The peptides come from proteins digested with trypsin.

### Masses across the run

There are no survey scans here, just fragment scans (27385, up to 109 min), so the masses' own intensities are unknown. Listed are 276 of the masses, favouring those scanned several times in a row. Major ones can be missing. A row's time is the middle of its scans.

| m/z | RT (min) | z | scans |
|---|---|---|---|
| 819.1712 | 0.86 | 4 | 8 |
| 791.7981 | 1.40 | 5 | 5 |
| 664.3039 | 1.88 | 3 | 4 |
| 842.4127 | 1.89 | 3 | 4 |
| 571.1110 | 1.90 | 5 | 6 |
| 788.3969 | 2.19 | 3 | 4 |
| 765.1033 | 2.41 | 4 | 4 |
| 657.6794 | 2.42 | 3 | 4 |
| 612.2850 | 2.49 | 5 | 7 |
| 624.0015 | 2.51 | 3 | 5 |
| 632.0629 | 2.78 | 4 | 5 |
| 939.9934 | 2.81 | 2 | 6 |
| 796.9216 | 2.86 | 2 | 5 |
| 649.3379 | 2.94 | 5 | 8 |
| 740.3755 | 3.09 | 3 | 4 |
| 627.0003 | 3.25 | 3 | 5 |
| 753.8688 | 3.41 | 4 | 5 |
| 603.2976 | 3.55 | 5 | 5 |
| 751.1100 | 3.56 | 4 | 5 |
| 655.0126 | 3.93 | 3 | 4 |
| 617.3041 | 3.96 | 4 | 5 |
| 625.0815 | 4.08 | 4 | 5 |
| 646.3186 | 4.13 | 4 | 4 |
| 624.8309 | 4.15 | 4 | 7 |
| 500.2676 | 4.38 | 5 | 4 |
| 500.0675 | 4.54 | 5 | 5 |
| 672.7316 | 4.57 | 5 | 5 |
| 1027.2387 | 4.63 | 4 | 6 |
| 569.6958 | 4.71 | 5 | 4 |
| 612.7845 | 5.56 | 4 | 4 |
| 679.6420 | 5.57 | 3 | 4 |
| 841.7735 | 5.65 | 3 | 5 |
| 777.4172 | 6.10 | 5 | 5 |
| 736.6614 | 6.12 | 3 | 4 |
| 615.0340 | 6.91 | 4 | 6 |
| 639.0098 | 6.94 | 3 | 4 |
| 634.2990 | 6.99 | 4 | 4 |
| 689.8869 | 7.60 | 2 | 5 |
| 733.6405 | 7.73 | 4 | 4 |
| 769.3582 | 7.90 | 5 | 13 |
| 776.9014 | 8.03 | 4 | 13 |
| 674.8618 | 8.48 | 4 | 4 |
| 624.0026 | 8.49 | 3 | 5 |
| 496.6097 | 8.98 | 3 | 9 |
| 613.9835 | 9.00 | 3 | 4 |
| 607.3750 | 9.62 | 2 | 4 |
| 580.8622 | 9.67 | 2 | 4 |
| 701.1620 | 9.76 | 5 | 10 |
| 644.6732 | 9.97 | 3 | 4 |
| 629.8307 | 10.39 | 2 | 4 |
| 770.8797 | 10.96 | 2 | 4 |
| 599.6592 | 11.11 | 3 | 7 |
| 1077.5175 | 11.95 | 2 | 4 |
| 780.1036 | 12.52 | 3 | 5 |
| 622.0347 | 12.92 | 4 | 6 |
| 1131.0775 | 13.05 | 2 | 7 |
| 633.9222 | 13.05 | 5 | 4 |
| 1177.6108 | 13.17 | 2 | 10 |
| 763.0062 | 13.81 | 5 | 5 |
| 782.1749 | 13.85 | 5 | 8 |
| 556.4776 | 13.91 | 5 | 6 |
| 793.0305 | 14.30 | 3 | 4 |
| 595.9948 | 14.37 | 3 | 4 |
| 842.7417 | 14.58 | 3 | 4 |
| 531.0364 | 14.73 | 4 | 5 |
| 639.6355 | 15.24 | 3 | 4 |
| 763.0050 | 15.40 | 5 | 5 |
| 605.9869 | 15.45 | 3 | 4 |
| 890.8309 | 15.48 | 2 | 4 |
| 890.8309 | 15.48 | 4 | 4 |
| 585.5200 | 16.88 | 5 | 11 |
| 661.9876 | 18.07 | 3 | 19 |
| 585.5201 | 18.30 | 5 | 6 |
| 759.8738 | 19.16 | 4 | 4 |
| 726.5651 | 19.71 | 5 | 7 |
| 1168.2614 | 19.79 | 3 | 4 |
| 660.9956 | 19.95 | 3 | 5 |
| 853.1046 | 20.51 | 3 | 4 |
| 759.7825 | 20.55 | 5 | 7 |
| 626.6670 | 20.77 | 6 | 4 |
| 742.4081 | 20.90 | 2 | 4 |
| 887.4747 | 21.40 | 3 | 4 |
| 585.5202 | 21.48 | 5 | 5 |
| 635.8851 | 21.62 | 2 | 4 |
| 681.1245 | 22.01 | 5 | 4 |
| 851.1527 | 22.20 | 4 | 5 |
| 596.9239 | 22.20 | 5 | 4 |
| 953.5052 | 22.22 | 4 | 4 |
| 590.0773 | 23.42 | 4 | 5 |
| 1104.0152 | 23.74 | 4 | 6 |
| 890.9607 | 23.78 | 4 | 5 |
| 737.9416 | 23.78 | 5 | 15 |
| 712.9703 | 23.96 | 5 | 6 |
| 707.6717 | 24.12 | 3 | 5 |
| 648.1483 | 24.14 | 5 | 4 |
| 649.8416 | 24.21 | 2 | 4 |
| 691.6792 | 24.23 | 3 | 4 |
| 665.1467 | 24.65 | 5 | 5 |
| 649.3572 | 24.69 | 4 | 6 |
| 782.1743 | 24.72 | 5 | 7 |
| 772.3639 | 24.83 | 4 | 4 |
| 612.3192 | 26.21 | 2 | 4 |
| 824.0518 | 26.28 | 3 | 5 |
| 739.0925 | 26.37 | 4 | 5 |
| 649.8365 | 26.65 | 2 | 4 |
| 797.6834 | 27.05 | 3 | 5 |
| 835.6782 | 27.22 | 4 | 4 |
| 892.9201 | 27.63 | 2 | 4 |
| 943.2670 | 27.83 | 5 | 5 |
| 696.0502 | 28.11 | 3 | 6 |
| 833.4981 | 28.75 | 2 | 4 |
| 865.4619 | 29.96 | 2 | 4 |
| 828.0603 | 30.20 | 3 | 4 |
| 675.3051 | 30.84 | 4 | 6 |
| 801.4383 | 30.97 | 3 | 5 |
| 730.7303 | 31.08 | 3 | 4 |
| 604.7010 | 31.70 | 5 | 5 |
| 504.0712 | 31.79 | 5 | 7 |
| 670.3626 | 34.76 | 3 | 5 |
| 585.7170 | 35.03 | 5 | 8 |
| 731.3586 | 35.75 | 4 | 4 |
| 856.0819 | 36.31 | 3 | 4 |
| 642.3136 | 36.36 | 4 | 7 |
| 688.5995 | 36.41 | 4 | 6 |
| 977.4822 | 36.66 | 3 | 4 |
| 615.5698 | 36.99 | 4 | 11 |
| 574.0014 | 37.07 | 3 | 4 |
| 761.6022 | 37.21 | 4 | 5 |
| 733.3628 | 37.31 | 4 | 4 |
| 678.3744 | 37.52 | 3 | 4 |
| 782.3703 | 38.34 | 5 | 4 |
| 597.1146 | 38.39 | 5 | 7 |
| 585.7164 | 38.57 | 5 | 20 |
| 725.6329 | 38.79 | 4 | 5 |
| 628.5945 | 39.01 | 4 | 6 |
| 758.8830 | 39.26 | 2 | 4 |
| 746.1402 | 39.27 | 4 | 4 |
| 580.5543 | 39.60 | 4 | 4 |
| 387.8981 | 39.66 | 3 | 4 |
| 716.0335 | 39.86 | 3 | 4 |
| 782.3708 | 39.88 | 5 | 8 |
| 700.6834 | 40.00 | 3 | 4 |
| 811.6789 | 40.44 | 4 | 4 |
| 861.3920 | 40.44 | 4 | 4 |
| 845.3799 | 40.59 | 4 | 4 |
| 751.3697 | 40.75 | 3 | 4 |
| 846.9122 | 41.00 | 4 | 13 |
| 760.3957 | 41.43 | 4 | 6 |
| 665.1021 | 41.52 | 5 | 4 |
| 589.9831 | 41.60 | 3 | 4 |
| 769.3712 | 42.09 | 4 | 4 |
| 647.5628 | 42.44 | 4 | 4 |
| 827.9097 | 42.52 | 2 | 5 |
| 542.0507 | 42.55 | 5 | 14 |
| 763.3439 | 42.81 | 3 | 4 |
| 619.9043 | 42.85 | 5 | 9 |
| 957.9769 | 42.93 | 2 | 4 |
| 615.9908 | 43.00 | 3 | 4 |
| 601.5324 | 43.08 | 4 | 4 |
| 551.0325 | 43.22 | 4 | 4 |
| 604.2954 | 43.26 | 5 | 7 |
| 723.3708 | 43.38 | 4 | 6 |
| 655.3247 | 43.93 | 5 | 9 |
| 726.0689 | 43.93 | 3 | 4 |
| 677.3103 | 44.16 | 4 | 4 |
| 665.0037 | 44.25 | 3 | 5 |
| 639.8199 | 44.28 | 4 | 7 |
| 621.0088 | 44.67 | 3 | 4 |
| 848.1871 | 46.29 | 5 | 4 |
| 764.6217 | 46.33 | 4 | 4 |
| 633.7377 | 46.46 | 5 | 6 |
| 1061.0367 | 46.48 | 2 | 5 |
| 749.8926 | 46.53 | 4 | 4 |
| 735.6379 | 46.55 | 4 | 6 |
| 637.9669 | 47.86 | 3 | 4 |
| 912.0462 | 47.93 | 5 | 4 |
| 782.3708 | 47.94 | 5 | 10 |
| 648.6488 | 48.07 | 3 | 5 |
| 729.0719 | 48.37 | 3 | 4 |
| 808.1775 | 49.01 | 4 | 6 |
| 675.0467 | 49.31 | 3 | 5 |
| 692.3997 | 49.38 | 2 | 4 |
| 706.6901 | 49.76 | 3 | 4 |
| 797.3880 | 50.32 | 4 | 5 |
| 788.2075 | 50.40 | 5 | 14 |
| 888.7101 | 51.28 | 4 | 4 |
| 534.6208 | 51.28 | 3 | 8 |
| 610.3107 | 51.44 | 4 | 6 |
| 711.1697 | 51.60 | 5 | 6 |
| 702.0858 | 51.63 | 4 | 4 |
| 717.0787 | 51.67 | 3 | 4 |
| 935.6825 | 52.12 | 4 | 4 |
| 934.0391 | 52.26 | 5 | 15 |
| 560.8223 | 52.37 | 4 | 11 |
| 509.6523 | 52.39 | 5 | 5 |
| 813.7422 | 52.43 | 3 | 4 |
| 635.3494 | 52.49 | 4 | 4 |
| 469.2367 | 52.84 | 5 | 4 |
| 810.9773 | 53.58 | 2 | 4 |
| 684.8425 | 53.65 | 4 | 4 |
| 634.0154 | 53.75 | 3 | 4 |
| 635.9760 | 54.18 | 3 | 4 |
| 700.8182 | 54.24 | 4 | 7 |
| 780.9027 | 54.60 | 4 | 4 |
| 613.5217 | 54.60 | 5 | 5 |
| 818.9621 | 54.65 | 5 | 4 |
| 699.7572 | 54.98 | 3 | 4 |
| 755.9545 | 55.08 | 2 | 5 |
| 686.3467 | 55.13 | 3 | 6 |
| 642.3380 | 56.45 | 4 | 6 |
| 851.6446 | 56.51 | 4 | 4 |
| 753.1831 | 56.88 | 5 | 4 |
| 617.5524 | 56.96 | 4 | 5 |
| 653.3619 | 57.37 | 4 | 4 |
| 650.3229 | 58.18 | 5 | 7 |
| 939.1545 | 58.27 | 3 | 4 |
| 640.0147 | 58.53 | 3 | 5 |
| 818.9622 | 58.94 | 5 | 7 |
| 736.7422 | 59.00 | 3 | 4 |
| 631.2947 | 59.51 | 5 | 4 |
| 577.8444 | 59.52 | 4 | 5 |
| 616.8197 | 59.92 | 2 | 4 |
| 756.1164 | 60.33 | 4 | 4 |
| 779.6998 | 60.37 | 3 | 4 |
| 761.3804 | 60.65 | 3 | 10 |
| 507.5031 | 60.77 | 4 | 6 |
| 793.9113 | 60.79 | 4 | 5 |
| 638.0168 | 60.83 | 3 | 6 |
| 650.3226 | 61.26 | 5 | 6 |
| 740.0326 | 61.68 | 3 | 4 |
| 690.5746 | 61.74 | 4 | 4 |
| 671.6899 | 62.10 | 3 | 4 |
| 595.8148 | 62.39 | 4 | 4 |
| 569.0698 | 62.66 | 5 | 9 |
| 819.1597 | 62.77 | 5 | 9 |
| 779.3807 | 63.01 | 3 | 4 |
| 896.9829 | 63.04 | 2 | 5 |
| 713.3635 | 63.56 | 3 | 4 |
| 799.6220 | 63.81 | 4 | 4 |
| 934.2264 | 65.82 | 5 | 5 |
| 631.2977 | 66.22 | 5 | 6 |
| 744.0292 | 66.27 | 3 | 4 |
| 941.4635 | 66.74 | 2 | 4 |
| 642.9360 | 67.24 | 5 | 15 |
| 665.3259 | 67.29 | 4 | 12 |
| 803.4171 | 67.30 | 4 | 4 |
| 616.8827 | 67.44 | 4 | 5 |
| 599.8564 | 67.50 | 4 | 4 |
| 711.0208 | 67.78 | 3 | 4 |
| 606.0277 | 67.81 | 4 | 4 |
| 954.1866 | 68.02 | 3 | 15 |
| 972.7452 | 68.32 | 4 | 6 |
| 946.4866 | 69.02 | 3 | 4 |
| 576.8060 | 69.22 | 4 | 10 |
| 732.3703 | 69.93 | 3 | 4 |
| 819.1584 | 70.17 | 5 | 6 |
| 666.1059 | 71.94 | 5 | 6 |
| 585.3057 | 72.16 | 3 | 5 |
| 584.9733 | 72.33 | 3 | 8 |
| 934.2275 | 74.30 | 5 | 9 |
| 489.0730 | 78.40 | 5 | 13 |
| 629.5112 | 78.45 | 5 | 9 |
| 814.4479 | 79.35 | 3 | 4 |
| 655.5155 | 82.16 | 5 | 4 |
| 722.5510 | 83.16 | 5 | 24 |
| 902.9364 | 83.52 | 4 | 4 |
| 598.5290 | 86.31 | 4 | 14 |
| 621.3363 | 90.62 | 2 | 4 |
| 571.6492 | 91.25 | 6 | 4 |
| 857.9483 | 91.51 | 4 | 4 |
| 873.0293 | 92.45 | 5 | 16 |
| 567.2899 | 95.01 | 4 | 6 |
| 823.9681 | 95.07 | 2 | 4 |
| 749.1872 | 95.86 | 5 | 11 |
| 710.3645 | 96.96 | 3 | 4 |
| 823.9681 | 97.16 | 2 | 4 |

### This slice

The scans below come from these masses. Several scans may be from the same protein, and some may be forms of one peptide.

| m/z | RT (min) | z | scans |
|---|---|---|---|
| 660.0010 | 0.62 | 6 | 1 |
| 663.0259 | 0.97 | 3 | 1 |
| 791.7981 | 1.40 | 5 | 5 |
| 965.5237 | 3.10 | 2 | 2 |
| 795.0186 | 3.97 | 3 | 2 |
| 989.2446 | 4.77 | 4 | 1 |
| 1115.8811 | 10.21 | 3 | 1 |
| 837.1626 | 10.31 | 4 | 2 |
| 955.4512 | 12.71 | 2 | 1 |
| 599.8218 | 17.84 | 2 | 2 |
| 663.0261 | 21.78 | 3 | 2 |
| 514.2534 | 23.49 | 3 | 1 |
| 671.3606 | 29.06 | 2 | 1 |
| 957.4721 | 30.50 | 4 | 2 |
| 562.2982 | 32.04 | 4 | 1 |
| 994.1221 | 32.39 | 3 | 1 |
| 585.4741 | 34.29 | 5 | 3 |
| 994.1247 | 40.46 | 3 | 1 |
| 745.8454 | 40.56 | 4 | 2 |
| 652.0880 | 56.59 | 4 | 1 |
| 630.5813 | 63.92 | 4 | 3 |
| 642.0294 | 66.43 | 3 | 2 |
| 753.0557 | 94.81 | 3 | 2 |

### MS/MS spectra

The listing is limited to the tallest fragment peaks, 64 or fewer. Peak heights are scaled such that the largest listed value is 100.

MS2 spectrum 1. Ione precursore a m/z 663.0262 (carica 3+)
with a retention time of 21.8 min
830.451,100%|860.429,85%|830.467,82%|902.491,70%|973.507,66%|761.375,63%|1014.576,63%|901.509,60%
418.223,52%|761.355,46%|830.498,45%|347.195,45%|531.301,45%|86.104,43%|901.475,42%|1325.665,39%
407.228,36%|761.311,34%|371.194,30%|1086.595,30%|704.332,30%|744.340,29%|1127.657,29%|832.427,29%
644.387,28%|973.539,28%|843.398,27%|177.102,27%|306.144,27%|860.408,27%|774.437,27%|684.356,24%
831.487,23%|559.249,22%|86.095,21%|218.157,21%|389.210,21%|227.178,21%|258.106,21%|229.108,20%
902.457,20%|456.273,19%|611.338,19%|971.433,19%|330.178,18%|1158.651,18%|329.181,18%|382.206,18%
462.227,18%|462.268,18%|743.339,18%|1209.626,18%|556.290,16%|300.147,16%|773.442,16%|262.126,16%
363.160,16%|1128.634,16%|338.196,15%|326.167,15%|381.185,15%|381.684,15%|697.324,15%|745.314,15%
Shortlist:
- [Carbamidomethyl]-FTGVGGQGVLLAGEILAEAK | 45%
- anything else | 55%
Labelled peaks:
b9: 860.43
y8: 830.47
b10: 973.51
y10: 1014.58
y9: 901.51
y4: 418.22
b8: 761.36
y3: 347.20
b14-H2O: 1325.67
y8-NH3 2+: 407.23
LAGE internal: 371.19
b11: 1086.60
b7: 704.33
b8-NH3: 744.34
y11: 1127.66
a9: 832.43
y6: 644.39
b9-NH3: 843.40
a1: 177.10
b2: 306.14
imm. L/I: 86.10
AGE internal: 258.11
y3-H2O: 329.18
b4: 462.23
b8-H2O: 743.34
y7: 773.44
b3: 363.16

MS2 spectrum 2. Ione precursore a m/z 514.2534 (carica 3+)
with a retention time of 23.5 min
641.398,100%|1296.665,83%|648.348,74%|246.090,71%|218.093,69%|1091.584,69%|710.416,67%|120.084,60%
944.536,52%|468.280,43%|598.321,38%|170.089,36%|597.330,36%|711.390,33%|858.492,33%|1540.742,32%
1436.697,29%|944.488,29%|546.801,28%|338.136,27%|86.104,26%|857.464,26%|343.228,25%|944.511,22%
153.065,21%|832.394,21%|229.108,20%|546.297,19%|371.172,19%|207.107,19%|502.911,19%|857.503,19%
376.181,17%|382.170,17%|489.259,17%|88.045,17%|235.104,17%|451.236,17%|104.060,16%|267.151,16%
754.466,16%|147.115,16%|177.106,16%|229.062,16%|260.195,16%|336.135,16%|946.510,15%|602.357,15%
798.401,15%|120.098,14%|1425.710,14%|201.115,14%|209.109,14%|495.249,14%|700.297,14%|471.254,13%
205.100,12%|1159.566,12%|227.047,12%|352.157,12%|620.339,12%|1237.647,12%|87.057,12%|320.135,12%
Shortlist:
- NMGFFSFLEHALK | 99%
Labelled peaks:
y11 2+: 648.35
b2: 246.09
a2: 218.09
y9: 1091.58
y6: 710.42
imm. F: 120.08
y5: 597.33
y8: 944.51
y9 2+: 546.30
y7: 857.50
y1: 147.12
b2-NH3: 229.06
y2: 260.20
MGF internal: 336.14
a1: 87.06

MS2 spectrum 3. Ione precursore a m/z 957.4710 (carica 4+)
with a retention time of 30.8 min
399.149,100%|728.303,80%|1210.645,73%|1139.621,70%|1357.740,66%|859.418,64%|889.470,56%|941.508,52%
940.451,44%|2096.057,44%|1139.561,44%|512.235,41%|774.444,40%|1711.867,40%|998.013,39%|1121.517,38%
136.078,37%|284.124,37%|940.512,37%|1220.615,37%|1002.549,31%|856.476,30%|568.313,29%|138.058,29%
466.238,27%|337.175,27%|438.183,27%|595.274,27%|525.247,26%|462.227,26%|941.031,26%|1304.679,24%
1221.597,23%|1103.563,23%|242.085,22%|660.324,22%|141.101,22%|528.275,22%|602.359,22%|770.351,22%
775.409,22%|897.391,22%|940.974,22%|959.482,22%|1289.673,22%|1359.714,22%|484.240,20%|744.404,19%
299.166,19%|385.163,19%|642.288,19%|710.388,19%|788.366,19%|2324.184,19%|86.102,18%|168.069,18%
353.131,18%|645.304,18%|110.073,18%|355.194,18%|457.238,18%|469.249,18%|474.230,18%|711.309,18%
Shortlist:
- N[Deamidated]GSITSVQAVYVPADDLTDPAPASVFAHLDATTVLNR | 80%
- anything else | 20%
Labelled peaks:
PADD internal: 399.15
y11: 1210.65
y10: 1139.62
y12: 1357.74
b9: 859.42
y8: 889.47
y20: 2096.06
PADDL internal: 512.24
y7: 774.44
y19 2+: 998.01
imm. Y: 136.08
PAD internal: 284.12
y18 2+: 940.51
b12: 1220.62
y9: 1002.55
y16 2+: 856.48
b7: 660.32
y5: 602.36
y22 3+: 775.41
b8: 788.37
y22: 2324.18
imm. H: 110.07
PASV internal: 355.19

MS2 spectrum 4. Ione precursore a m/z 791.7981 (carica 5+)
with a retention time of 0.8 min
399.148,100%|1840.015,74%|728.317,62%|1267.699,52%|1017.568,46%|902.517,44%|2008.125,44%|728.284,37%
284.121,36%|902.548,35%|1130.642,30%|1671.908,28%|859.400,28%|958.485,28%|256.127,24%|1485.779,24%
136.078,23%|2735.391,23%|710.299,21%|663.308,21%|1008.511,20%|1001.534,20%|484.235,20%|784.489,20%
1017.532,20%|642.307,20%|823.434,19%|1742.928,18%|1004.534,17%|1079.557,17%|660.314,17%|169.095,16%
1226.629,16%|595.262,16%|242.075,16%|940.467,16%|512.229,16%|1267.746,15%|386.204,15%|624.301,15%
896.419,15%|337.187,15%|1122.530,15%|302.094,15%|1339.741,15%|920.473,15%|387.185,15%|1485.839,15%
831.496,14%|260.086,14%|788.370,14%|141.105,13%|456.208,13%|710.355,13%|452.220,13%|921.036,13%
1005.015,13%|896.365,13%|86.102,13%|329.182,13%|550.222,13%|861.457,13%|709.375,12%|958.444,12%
Shortlist:
- N[Deamidated]GSITSVQAVYVPADDLTDPAPASVFAHLDATTVLNRK | 90%
Labelled peaks:
PADD internal: 399.15
y17: 1840.02
y11: 1267.70
y9: 1017.57
y19: 2008.13
PAD internal: 284.12
y8: 902.55
y10: 1130.64
y15: 1671.91
b9: 859.40
b10: 958.49
PAS internal: 256.13
imm. Y: 136.08
y26: 2735.39
b7-H2O: 642.31
y16: 1742.93
y19 2+: 1004.53
b7: 660.31
PA internal: 169.10
y23 2+: 1226.63
b3-H2O: 242.08
b10-H2O: 940.47
PADDL internal: 512.23
ADD internal: 302.09
y13: 1485.84
y7: 831.50
b3: 260.09
b8: 788.37
b5-H2O: 456.21

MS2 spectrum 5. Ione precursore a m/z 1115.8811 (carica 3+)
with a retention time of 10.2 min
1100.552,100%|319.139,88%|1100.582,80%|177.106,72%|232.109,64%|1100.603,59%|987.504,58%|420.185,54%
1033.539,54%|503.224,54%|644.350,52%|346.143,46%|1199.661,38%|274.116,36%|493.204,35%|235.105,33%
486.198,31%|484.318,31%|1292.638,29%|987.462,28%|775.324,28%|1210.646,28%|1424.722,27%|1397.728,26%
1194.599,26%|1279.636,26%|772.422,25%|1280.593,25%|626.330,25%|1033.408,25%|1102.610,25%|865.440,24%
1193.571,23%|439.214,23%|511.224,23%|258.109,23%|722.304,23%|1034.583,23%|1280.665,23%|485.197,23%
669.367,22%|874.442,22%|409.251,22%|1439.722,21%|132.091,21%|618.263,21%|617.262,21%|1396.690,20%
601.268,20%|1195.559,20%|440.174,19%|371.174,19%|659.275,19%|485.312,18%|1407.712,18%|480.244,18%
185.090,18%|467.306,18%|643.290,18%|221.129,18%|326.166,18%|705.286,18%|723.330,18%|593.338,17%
Shortlist:
- FDITNNAEQLLNQAANIM[Oxidation]QVLNTQC[Carbamidomethyl]PLVR as its M+1 isotope | 20%
- FDITNNAEQLLN[Deamidated]QAANIM[Oxidation]QVLNTQC[Carbamidomethyl]PLVR | 10%
- FDITNNAEQLLNQAAN[Deamidated]IM[Oxidation]QVLNTQC[Carbamidomethyl]PLVR | 10%
- FDITN[Deamidated]NAEQLLNQAANIM[Oxidation]QVLNTQC[Carbamidomethyl]PLVR | 5%
- anything else | 55%
The 1 Da shift has two readings: isotope or deamidation.
Labelled peaks, taking the likeliest candidate:
y9: 1100.58
y8: 987.50
y5: 644.35
y10: 1199.66
a2: 235.11
y4: 484.32
y6: 772.42
y4-NH3: 467.31

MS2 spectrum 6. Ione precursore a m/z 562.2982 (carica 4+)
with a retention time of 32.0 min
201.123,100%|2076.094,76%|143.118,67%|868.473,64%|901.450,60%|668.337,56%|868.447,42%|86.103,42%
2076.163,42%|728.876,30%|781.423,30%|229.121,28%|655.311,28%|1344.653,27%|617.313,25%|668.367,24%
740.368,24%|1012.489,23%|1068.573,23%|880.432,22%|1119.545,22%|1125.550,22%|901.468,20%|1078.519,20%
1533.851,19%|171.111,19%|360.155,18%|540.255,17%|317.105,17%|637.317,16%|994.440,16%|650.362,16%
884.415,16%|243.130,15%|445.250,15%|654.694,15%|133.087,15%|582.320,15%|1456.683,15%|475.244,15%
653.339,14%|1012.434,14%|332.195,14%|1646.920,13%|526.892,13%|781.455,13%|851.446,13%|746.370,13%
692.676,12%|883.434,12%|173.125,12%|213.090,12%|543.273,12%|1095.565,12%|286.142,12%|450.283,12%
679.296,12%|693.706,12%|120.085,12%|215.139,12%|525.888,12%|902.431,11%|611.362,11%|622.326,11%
Shortlist:
- GIDSNLIHSLQSISLSMFRK | 90%
Labelled peaks:
y18: 2076.09
a2: 143.12
y7: 868.47
b15-NH3 2+: 781.42
y5: 668.37
y9: 1068.57
b2: 171.11
y14: 1646.92
y7-NH3: 851.45
b3: 286.14
y3: 450.28

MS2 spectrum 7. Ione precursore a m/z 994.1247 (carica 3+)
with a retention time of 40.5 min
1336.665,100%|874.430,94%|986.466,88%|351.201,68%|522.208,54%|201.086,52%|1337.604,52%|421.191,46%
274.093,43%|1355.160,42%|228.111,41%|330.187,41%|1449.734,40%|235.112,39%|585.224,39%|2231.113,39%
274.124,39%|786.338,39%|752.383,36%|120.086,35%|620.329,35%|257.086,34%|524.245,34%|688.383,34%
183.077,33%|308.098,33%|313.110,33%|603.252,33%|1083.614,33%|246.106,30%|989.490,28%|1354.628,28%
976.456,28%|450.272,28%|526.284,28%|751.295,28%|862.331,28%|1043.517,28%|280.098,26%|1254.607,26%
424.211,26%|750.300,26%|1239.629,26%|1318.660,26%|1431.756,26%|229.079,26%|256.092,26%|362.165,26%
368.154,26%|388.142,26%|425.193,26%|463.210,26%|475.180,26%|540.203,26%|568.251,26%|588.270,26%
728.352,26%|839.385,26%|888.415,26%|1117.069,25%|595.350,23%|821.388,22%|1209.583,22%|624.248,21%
Shortlist:
- [Carbamidomethyl]-DTGGSQFFLC[Carbamidomethyl]FVDLPHLDGEHTVFGK | 40%
- anything else | 60%
Labelled peaks:
y12: 1336.67
y8: 874.43
y3: 351.20
FLC[Carbamidomethyl] internal: 421.19
y13: 1449.73
b6-H2O: 585.22
y19: 2231.11
y6: 688.38
b3-H2O: 313.11
a2: 246.11
y4: 450.27
b7: 750.30
y11: 1239.63
y12-H2O: 1318.66
y13-H2O: 1431.76
b2-H2O: 256.09
EHT internal: 368.15
b4: 388.14
b5: 475.18

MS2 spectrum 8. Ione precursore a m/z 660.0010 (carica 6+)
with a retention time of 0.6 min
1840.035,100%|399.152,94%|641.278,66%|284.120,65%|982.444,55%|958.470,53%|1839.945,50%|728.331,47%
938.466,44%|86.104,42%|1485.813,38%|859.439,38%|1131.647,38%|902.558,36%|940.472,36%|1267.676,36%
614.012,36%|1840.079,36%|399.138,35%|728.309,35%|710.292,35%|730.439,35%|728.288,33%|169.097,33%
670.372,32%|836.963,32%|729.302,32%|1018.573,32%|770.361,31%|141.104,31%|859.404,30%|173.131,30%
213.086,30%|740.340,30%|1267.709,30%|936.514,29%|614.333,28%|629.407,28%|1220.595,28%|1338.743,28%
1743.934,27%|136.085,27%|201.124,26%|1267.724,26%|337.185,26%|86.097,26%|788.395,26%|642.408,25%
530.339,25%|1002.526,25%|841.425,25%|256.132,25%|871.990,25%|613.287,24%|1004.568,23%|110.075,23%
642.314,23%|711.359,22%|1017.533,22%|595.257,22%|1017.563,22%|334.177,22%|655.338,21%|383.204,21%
Same neutral mass as scan 4, in a different charge state and at about the same time. The peaks in common include scan 4's b9, b10, y8, y9, y11, y13 and y17.
Shortlist:
- N[Deamidated]GSITSVQAVYVPADDLTDPAPASVFAHLDATTVLNRK | 85%
- anything else | 15%
Labelled peaks:
y17: 1840.04
PADD internal: 399.15
b10: 958.47
y35-NH3 2+: 1839.95
y13: 1485.81
y8: 902.56
b10-H2O: 940.47
y17 3+: 614.01
b8-H2O: 770.36
b9: 859.40
y11: 1267.71
y5: 629.41
b12: 1220.60
y12: 1338.74
PAPA internal: 337.19
imm. L/I: 86.10
y4: 530.34
y16 2+: 871.99
y19 2+: 1004.57
b7-H2O: 642.31
y9: 1017.56
AVY internal: 334.18

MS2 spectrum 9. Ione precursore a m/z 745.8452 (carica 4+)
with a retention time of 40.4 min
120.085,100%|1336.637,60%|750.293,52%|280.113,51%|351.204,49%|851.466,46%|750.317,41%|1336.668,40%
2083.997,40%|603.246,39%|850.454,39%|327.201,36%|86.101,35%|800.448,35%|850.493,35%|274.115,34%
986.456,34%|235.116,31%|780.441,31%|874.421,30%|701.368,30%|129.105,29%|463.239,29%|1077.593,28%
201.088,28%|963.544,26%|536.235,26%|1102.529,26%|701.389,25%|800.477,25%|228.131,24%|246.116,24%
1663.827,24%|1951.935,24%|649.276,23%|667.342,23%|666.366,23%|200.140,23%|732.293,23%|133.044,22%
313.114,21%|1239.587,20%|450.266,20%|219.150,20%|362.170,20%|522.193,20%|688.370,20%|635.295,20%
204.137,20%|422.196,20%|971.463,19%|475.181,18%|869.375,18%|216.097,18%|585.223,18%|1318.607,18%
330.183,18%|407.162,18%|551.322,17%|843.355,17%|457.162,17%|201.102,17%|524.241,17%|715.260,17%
Shortlist:
- [Carbamidomethyl]-DTGGSQFFLC[Carbamidomethyl]FVDLPHLDGEHTVFGK | 40%
- anything else | 60%
Labelled peaks:
y3: 351.20
b7: 750.32
y12: 1336.67
y18: 2084.00
b6: 603.25
y15: 1663.83
b7-H2O: 732.29
imm. C(cam): 133.04
b3-H2O: 313.11
y4: 450.27
FVD internal: 362.17
y6: 688.37
y2: 204.14
y9-H2O: 971.46
b5: 475.18
TGG internal: 216.10
b6-H2O: 585.22
y5: 551.32
b5-H2O: 457.16

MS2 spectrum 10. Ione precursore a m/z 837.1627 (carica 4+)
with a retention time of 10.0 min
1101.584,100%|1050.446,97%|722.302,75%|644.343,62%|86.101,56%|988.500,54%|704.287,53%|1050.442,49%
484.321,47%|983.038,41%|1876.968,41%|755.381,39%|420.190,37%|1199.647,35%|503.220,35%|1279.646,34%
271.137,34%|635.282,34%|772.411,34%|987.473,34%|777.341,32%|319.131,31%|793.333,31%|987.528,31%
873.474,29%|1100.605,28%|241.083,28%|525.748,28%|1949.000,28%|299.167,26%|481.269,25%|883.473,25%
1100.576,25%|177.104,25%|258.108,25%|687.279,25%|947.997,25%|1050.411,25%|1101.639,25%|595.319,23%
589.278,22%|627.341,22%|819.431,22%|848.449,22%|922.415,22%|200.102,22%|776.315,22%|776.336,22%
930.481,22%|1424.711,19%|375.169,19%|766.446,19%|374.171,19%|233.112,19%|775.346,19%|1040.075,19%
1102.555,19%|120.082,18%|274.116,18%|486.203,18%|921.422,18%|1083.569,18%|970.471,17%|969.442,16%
Shortlist:
- FDITNNAEQLLNQAANIM[Oxidation]QVLN[Deamidated]TQC[Carbamidomethyl]PLVR | 80%
- anything else | 20%
Labelled peaks:
y9: 1101.58
y8: 988.50
y4: 484.32
y6-NH3: 755.38
y6: 772.41
y7: 873.47
y19 2+: 1100.58
y5-NH3: 627.34
imm. F: 120.08
y9-H2O: 1083.57
y8-H2O: 970.47

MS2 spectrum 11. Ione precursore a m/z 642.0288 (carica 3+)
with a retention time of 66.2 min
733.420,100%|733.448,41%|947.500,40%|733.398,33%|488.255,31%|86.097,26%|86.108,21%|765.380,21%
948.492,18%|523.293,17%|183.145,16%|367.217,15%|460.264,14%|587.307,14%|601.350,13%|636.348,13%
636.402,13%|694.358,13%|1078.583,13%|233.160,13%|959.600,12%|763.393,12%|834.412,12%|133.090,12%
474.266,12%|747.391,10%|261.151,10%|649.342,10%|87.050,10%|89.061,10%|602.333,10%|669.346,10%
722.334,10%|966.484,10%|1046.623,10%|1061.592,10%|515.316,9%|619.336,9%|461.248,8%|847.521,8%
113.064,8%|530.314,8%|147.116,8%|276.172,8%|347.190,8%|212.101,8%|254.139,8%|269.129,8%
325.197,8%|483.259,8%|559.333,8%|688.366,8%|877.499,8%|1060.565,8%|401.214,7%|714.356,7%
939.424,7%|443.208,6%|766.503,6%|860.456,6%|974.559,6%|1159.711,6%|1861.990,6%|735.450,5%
Shortlist:
- LFGTQFALSLIPLGGYVK | 90%
Labelled peaks:
y7: 733.42
b9-H2O: 947.50
PLGGY internal: 488.26
imm. L/I: 86.10
b7: 765.38
b9-NH3: 948.49
y5: 523.29
y7 2+: 367.22
p-NH3 3+: 636.35
b6: 694.36
b10: 1078.58
y9: 959.60
b7-H2O: 747.39
y10: 1046.62
y6-NH3: 619.34
b10-H2O: 1060.57
b4-H2O: 401.21
b8-H2O: 860.46
y11: 1159.71

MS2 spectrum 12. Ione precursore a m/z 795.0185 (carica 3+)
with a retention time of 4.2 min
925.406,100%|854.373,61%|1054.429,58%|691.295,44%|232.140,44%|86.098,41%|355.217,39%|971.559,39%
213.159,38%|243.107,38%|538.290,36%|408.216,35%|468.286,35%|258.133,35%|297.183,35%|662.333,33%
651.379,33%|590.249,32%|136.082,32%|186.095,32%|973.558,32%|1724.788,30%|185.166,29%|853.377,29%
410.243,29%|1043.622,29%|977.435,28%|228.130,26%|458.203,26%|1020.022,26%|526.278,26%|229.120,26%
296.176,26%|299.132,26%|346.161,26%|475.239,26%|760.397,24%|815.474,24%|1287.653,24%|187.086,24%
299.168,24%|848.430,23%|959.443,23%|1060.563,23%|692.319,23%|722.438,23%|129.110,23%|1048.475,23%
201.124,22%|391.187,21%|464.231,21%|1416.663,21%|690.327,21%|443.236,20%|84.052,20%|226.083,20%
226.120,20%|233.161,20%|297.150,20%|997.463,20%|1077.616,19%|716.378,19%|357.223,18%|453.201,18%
Shortlist:
- AWIENNDYESLAEWMAQANK | 60%
- anything else | 40%
Labelled peaks:
imm. L/I: 86.10
y6: 662.33
y8: 977.44
y8-H2O: 959.44
y9: 1048.48

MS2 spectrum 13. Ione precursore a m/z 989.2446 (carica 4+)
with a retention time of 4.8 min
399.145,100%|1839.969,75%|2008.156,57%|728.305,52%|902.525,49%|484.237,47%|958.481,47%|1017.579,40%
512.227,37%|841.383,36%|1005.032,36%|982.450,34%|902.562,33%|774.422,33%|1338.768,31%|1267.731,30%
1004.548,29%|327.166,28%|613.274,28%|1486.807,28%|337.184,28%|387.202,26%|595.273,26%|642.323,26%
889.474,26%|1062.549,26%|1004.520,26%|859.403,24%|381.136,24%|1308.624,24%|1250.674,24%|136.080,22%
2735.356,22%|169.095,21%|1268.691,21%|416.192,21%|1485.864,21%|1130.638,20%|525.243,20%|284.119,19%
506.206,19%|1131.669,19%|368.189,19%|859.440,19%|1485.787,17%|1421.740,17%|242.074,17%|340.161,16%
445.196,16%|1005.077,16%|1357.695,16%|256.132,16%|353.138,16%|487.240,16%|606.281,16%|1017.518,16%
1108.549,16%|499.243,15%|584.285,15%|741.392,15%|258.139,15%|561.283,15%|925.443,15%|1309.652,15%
Compared with scan 4, the neutral mass is about 1.00 Da lighter. The peaks in common include scan 4's y9, y10, y19 2+ and y26.
Shortlist:
- NGSITSVQAVYVPADDLTDPAPASVFAHLDATTVLNRK | 60%
- anything else | 40%
Labelled peaks:
y35-NH3 2+: 1839.97
y8: 902.53
y9: 1017.58
y12: 1338.77
y11: 1267.73
y19 2+: 1004.55
y11-NH3: 1250.67
y26: 2735.36
y10: 1130.64
b3-NH3: 242.07

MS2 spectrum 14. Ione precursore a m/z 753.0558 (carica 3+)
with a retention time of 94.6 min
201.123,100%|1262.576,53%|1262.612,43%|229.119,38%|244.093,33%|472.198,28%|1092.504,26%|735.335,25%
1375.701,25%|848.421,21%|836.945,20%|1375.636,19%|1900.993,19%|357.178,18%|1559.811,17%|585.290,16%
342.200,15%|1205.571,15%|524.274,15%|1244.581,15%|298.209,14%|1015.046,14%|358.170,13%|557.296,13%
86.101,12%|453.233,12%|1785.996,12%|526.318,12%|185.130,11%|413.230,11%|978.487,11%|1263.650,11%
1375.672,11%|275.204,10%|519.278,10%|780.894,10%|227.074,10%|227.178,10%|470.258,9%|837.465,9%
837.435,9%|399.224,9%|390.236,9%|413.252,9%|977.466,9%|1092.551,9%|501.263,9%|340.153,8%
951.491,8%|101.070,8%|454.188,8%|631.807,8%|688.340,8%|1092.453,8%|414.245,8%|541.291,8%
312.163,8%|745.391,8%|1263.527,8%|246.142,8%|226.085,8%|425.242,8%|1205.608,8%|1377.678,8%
Shortlist:
- DLQDIIAILGLDELSEEDKK | 99%
Labelled peaks:
a2: 201.12
y11: 1262.61
b2: 229.12
QD internal: 244.09
b4: 472.20
y9: 1092.50
y12: 1375.70
y7: 848.42
y15 2+: 836.95
y17: 1900.99
b3: 357.18
y14: 1559.81
b5: 585.29
DII internal: 342.20
y11-H2O: 1244.58
y18 2+: 1015.05
a5: 557.30
y16: 1786.00
IA internal: 185.13
y2: 275.20
y4: 519.28
LQDI internal: 470.26
LGLD internal: 399.22
y3: 390.24
y8: 977.47
y4-H2O: 501.26
b3-NH3: 340.15
imm. Q: 101.07
b4-H2O: 454.19
y11 2+: 631.81
y12 2+: 688.34
y10: 1205.61

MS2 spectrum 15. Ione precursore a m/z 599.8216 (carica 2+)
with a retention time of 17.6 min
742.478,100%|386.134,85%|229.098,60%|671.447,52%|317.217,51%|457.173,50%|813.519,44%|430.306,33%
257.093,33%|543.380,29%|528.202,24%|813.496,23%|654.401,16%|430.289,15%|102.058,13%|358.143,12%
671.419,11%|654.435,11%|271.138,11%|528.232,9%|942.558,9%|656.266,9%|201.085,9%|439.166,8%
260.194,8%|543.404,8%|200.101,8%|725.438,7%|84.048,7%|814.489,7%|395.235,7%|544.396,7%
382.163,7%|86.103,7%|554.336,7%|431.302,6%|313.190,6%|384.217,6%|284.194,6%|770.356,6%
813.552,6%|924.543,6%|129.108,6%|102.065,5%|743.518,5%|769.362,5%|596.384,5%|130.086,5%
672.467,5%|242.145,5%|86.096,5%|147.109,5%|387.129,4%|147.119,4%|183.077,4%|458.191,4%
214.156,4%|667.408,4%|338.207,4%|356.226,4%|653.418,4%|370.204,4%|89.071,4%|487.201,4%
Shortlist:
- C[Pyro-carbamidomethyl]LEAAQILGLK | 75%
- anything else | 25%
Labelled peaks:
y7: 742.48
b3: 386.13
a2: 229.10
y6: 671.45
y3: 317.22
b4: 457.17
y8: 813.52
y4: 430.31
b2: 257.09
y5: 543.38
b5: 528.20
a3: 358.14
AAQ internal: 271.14
y9: 942.56
b6: 656.27
EA internal: 201.09
b4-H2O: 439.17
y2: 260.19
AQ internal: 200.10
y7-NH3: 725.44
ILG internal: 284.19
y9-H2O: 924.54
b7: 769.36
y1-NH3: 130.09
imm. L/I: 86.10
EA-H2O internal: 183.08

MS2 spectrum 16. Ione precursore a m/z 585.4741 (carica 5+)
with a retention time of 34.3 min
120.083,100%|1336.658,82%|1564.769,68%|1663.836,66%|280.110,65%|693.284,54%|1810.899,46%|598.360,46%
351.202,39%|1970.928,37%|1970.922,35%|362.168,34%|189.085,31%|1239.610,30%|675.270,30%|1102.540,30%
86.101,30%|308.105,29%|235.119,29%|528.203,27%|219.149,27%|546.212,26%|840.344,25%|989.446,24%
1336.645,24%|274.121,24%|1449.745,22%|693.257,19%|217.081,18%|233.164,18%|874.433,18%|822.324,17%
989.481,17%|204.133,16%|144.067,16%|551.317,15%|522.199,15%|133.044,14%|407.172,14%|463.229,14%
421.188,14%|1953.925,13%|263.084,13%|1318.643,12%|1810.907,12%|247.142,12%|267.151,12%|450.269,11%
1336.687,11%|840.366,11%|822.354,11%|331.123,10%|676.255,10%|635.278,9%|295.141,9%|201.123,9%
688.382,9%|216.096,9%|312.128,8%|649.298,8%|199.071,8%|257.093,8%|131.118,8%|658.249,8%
Shortlist:
- DTGGSQFFLC[Carbamidomethyl]FVDLPHLDGEHTVFGK | 99%
Labelled peaks:
imm. F: 120.08
y12: 1336.66
y14: 1564.77
y15: 1663.84
C[Carbamidomethyl]F-CO internal: 280.11
b7: 693.28
y3: 351.20
y17: 1970.93
FVD internal: 362.17
a2: 189.09
y11: 1239.61
b7-H2O: 675.27
y10: 1102.54
C[Carbamidomethyl]F internal: 308.11
PH internal: 235.12
b6-H2O: 528.20
FV-CO internal: 219.15
b6: 546.21
b8: 840.34
LC[Carbamidomethyl] internal: 274.12
y13: 1449.75
b2: 217.08
y8: 874.43
y2: 204.13
y5: 551.32
C[Carbamidomethyl]FVD internal: 522.20
C[Carbamidomethyl]FV internal: 407.17
DLPH internal: 463.23
FLC[Carbamidomethyl] internal: 421.19
y17-NH3: 1953.93
y12-H2O: 1318.64
y16: 1810.91
FV internal: 247.14
FF-CO internal: 267.15
y4: 450.27
b4: 331.12
b7-NH3: 676.26
FF internal: 295.14
TV internal: 201.12
y6: 688.38
SQ internal: 216.10
b2-H2O: 199.07

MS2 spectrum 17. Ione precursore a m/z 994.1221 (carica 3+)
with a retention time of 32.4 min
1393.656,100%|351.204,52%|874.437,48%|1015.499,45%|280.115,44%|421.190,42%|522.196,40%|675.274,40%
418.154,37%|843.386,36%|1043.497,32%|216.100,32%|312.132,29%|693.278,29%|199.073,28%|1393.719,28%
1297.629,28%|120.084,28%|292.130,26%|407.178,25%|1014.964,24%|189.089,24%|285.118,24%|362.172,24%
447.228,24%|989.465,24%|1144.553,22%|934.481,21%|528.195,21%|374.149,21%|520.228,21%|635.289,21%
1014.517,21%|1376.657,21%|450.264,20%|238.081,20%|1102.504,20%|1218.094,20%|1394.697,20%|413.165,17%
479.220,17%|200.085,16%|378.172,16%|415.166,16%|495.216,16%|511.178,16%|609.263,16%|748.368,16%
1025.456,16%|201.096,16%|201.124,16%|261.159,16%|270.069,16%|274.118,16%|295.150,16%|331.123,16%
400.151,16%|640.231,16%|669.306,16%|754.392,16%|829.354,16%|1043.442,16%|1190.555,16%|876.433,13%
Shortlist:
- DTGGSQFFLC[Carbamidomethyl]FVDLPH[Carbamidomethyl]LDGEHTVFGK | 40%
- anything else | 60%
Labelled peaks:
y12: 1393.66
y3: 351.20
y8: 874.44
FLC[Carbamidomethyl] internal: 421.19
C[Carbamidomethyl]FVD internal: 522.20
b7-H2O: 675.27
b5: 418.15
b7: 693.28
b2-H2O: 199.07
a2: 189.09
FVD internal: 362.17
y9: 989.47
y19 2+: 1144.55
y16 2+: 934.48
b6-H2O: 528.20
y12-NH3: 1376.66
y4: 450.26
y20 2+: 1218.09
b4: 331.12
b5-H2O: 400.15

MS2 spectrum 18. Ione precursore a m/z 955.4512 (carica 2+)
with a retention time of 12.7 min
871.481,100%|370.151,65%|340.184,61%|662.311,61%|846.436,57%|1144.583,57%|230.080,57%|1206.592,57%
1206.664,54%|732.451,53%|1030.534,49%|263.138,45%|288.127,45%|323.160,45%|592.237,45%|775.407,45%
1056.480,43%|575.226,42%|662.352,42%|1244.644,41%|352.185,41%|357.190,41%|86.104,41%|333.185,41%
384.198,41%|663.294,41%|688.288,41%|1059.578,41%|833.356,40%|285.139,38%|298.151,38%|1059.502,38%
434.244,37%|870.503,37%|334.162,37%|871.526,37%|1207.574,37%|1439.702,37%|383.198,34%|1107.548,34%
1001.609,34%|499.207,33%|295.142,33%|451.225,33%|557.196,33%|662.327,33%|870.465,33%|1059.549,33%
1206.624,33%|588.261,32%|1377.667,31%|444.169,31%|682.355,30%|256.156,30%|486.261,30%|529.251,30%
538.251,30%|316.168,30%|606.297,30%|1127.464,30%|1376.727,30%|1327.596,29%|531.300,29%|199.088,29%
Shortlist: none found

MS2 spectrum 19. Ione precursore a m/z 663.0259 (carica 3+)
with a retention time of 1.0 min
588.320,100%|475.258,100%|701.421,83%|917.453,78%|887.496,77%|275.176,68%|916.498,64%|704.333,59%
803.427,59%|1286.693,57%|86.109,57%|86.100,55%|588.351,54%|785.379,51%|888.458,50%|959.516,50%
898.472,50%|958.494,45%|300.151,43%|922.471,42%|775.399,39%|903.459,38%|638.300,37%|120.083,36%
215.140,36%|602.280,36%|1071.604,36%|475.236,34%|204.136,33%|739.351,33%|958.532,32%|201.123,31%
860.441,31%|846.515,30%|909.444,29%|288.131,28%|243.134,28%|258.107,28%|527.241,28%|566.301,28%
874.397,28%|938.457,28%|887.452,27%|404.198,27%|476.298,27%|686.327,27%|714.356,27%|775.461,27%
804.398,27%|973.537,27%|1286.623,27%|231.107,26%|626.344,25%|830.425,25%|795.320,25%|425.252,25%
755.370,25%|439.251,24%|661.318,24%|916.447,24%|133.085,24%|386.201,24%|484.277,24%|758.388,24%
Shortlist: none found

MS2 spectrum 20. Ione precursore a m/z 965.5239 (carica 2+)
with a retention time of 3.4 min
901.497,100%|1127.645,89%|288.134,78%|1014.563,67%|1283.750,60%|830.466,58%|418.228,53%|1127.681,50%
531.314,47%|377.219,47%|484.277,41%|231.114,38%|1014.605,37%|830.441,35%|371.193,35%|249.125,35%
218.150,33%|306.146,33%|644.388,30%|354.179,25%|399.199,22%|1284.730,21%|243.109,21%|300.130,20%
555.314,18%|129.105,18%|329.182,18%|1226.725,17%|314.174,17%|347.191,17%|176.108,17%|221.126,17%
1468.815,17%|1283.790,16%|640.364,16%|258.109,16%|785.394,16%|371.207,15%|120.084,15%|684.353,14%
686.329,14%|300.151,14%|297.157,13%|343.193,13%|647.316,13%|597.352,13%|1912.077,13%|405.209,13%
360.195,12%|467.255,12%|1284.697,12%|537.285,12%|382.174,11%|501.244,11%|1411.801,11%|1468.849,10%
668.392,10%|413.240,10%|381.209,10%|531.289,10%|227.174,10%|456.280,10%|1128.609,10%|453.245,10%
Shortlist:
- FTGVGGQGVLLAGEILAEAK | 99%
Labelled peaks:
y9: 901.50
b3-H2O: 288.13
y10: 1014.56
y13: 1283.75
y8: 830.47
y4: 418.23
y11: 1127.68
y5: 531.31
a4: 377.22
b2-H2O: 231.11
LAGE internal: 371.19
b2: 249.13
y2: 218.15
b3: 306.15
y6: 644.39
GGQ internal: 243.11
GGQG internal: 300.13
y3-H2O: 329.18
y12: 1226.73
y3: 347.19
a2: 221.13
AGE internal: 258.11
b9-H2O: 785.39
b8-H2O: 686.33
b7: 647.32
b4: 405.21
b6-H2O: 501.24
y14: 1411.80
y15: 1468.85
GEIL internal: 413.24
LL internal: 227.17

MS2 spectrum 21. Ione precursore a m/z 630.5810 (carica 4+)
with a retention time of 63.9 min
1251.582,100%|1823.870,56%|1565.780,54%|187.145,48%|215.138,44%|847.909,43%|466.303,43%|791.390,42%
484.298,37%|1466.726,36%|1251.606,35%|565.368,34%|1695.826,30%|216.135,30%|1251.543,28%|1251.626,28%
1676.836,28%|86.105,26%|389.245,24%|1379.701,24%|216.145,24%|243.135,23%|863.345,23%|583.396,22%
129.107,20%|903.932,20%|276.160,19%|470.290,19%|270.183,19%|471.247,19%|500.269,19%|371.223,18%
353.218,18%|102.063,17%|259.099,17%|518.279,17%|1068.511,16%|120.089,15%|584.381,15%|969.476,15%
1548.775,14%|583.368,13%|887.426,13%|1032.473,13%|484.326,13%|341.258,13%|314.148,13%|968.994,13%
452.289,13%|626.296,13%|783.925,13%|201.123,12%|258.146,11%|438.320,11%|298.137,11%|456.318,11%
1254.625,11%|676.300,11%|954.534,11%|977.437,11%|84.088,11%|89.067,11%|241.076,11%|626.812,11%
Shortlist:
- TLLGVVLEEVSKPSFEC[Carbamidomethyl]LELEK | 99%
Labelled peaks:
y10: 1251.58
y15: 1823.87
y13: 1565.78
a2: 187.15
b2: 215.14
y14 2+: 847.91
b5-H2O: 466.30
y6: 791.39
y12: 1466.73
b6-H2O: 565.37
SK internal: 216.14
y14-H2O: 1676.84
y3: 389.25
y11: 1379.70
LE internal: 243.14
y15-NH3 2+: 903.93
y2: 276.16
y4-H2O: 500.27
y3-H2O: 371.22
y4: 518.28
y13-NH3: 1548.78
y16 2+: 968.99
y10 2+: 626.30
y2-H2O: 258.15
b9: 954.53

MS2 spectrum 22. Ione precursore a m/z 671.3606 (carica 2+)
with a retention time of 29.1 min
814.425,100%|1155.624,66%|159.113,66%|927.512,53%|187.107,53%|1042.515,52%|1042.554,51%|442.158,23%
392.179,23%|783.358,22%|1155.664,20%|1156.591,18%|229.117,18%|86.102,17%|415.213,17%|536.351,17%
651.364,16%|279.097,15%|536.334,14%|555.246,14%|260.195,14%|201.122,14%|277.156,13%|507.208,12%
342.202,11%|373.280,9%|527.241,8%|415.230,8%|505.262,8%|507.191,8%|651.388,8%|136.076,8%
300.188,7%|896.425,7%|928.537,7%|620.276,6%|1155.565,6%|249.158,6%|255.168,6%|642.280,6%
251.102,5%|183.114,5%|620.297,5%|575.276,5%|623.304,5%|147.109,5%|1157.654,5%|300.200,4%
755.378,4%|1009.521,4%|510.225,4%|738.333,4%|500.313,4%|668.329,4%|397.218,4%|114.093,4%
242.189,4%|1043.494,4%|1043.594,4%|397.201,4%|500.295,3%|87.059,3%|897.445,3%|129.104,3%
Shortlist:
- SVLDIYDYLLK | 99%
Labelled peaks:
y6: 814.43
y9: 1155.62
a2: 159.11
y7: 927.51
b2: 187.11
y8: 1042.55
YDY internal: 442.16
DIY internal: 392.18
LD internal: 229.12
b4: 415.21
y4: 536.35
y5: 651.36
YD internal: 279.10
y2: 260.20
LD-CO internal: 201.12
DIYD internal: 507.21
LDI internal: 342.20
y3: 373.28
LDIY internal: 505.26
imm. Y: 136.08
b3: 300.19
YD-CO internal: 251.10
y1: 147.11
b4-H2O: 397.20

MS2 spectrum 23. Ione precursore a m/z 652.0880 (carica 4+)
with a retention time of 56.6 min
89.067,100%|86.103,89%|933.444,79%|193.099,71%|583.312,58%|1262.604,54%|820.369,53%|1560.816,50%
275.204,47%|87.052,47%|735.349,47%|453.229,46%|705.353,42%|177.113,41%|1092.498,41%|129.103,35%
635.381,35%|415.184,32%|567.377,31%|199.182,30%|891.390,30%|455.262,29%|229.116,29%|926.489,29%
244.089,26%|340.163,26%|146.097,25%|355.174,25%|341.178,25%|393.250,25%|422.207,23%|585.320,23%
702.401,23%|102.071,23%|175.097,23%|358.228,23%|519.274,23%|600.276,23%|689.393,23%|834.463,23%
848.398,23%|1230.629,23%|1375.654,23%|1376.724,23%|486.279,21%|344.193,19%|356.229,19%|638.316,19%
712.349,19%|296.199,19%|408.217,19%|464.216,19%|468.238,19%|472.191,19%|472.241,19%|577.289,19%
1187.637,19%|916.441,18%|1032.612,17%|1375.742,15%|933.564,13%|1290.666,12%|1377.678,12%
Shortlist:
- [Carbamidomethyl]-YKDLQDIIAILGLDELSEEDKK | 35%
- anything else | 65%
Labelled peaks:
a1: 193.10
y11: 1262.60
b6: 820.37
y2: 275.20
y6: 735.35
b5: 705.35
y9: 1092.50
y1-H2O: 129.10
b2 2+: 175.10
y4: 519.27
b3: 464.22
b4: 577.29
b7-NH3: 916.44

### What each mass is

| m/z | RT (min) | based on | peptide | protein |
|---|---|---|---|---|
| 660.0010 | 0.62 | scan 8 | N[Deamidated]GSITSVQAVYVPADDLTDPAPASVFAHLDATTVLNRK | atpD |
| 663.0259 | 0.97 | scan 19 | unassigned | - |
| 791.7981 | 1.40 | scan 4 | N[Deamidated]GSITSVQAVYVPADDLTDPAPASVFAHLDATTVLNRK | atpD |
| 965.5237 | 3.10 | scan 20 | FTGVGGQGVLLAGEILAEAK | oorC |
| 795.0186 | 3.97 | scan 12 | AWIENNDYESLAEWMAQANK (uncertain) | prephenate dehydrogenase (A0A6F8E872), if the peptide is right |
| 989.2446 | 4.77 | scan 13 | NGSITSVQAVYVPADDLTDPAPASVFAHLDATTVLNRK (uncertain) | atpD, if the peptide is right |
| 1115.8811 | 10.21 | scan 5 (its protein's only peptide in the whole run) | FDITNNAEQLLNQAANIM[Oxidation]QVLNTQC[Carbamidomethyl]PLVR as its M+1 isotope (only a guess) | Outer membrane protein (A0AAC8MZW6), if the peptide is right (rests on one peptide) |
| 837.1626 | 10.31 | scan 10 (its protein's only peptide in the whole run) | FDITNNAEQLLNQAANIM[Oxidation]QVLN[Deamidated]TQC[Carbamidomethyl]PLVR (uncertain) | Outer membrane protein (A0AAC8MZW6), if the peptide is right (rests on one peptide) |
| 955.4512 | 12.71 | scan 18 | unassigned | - |
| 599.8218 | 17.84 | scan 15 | C[Pyro-carbamidomethyl]LEAAQILGLK (uncertain) | kdsB, if the peptide is right |
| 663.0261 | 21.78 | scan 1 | [Carbamidomethyl]-FTGVGGQGVLLAGEILAEAK (only a guess) | oorC, if the peptide is right |
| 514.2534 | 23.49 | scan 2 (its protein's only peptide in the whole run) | NMGFFSFLEHALK | a variant or close relative of RNB domain-containing ribonuclease (A0AB74KQP0) (rests on one peptide) |
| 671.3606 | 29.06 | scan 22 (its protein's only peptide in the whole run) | SVLDIYDYLLK | DNA polymerase III subunit delta (A0AAE5U7C6) (rests on one peptide) |
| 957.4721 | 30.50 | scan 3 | N[Deamidated]GSITSVQAVYVPADDLTDPAPASVFAHLDATTVLNR (uncertain) | atpD, if the peptide is right |
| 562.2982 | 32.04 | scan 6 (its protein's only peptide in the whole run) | GIDSNLIHSLQSISLSMFRK | Class II aldolase/adducin N-terminal domain-containing protein (A0AAN1K363) (rests on one peptide) |
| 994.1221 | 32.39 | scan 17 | DTGGSQFFLC[Carbamidomethyl]FVDLPH[Carbamidomethyl]LDGEHTVFGK (only a guess) | ppiA, if the peptide is right |
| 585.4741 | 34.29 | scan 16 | DTGGSQFFLC[Carbamidomethyl]FVDLPHLDGEHTVFGK | ppiA |
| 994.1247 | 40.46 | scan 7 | [Carbamidomethyl]-DTGGSQFFLC[Carbamidomethyl]FVDLPHLDGEHTVFGK (only a guess) | ppiA, if the peptide is right |
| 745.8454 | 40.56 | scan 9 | [Carbamidomethyl]-DTGGSQFFLC[Carbamidomethyl]FVDLPHLDGEHTVFGK (only a guess) | ppiA, if the peptide is right |
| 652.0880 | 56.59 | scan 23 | [Carbamidomethyl]-YKDLQDIIAILGLDELSEEDKK (only a guess) | atpD, if the peptide is right |
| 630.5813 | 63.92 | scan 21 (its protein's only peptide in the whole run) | TLLGVVLEEVSKPSFEC[Carbamidomethyl]LELEK | priA (rests on one peptide) |
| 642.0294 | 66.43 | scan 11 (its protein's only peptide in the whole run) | LFGTQFALSLIPLGGYVK | Zinc metalloprotease (A0ABD4B7U9) (or a close relative) (rests on one peptide) |
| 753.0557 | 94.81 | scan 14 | DLQDIIAILGLDELSEEDKK | atpD |

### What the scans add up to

- Scans 4, 8 and 14: 2 peptides of ATP synthase subunit beta (atpD, P55988). These scans cover residues 294-331 and 376-395 of its 469 residues. Scans 3, 13 and 23 may belong here too.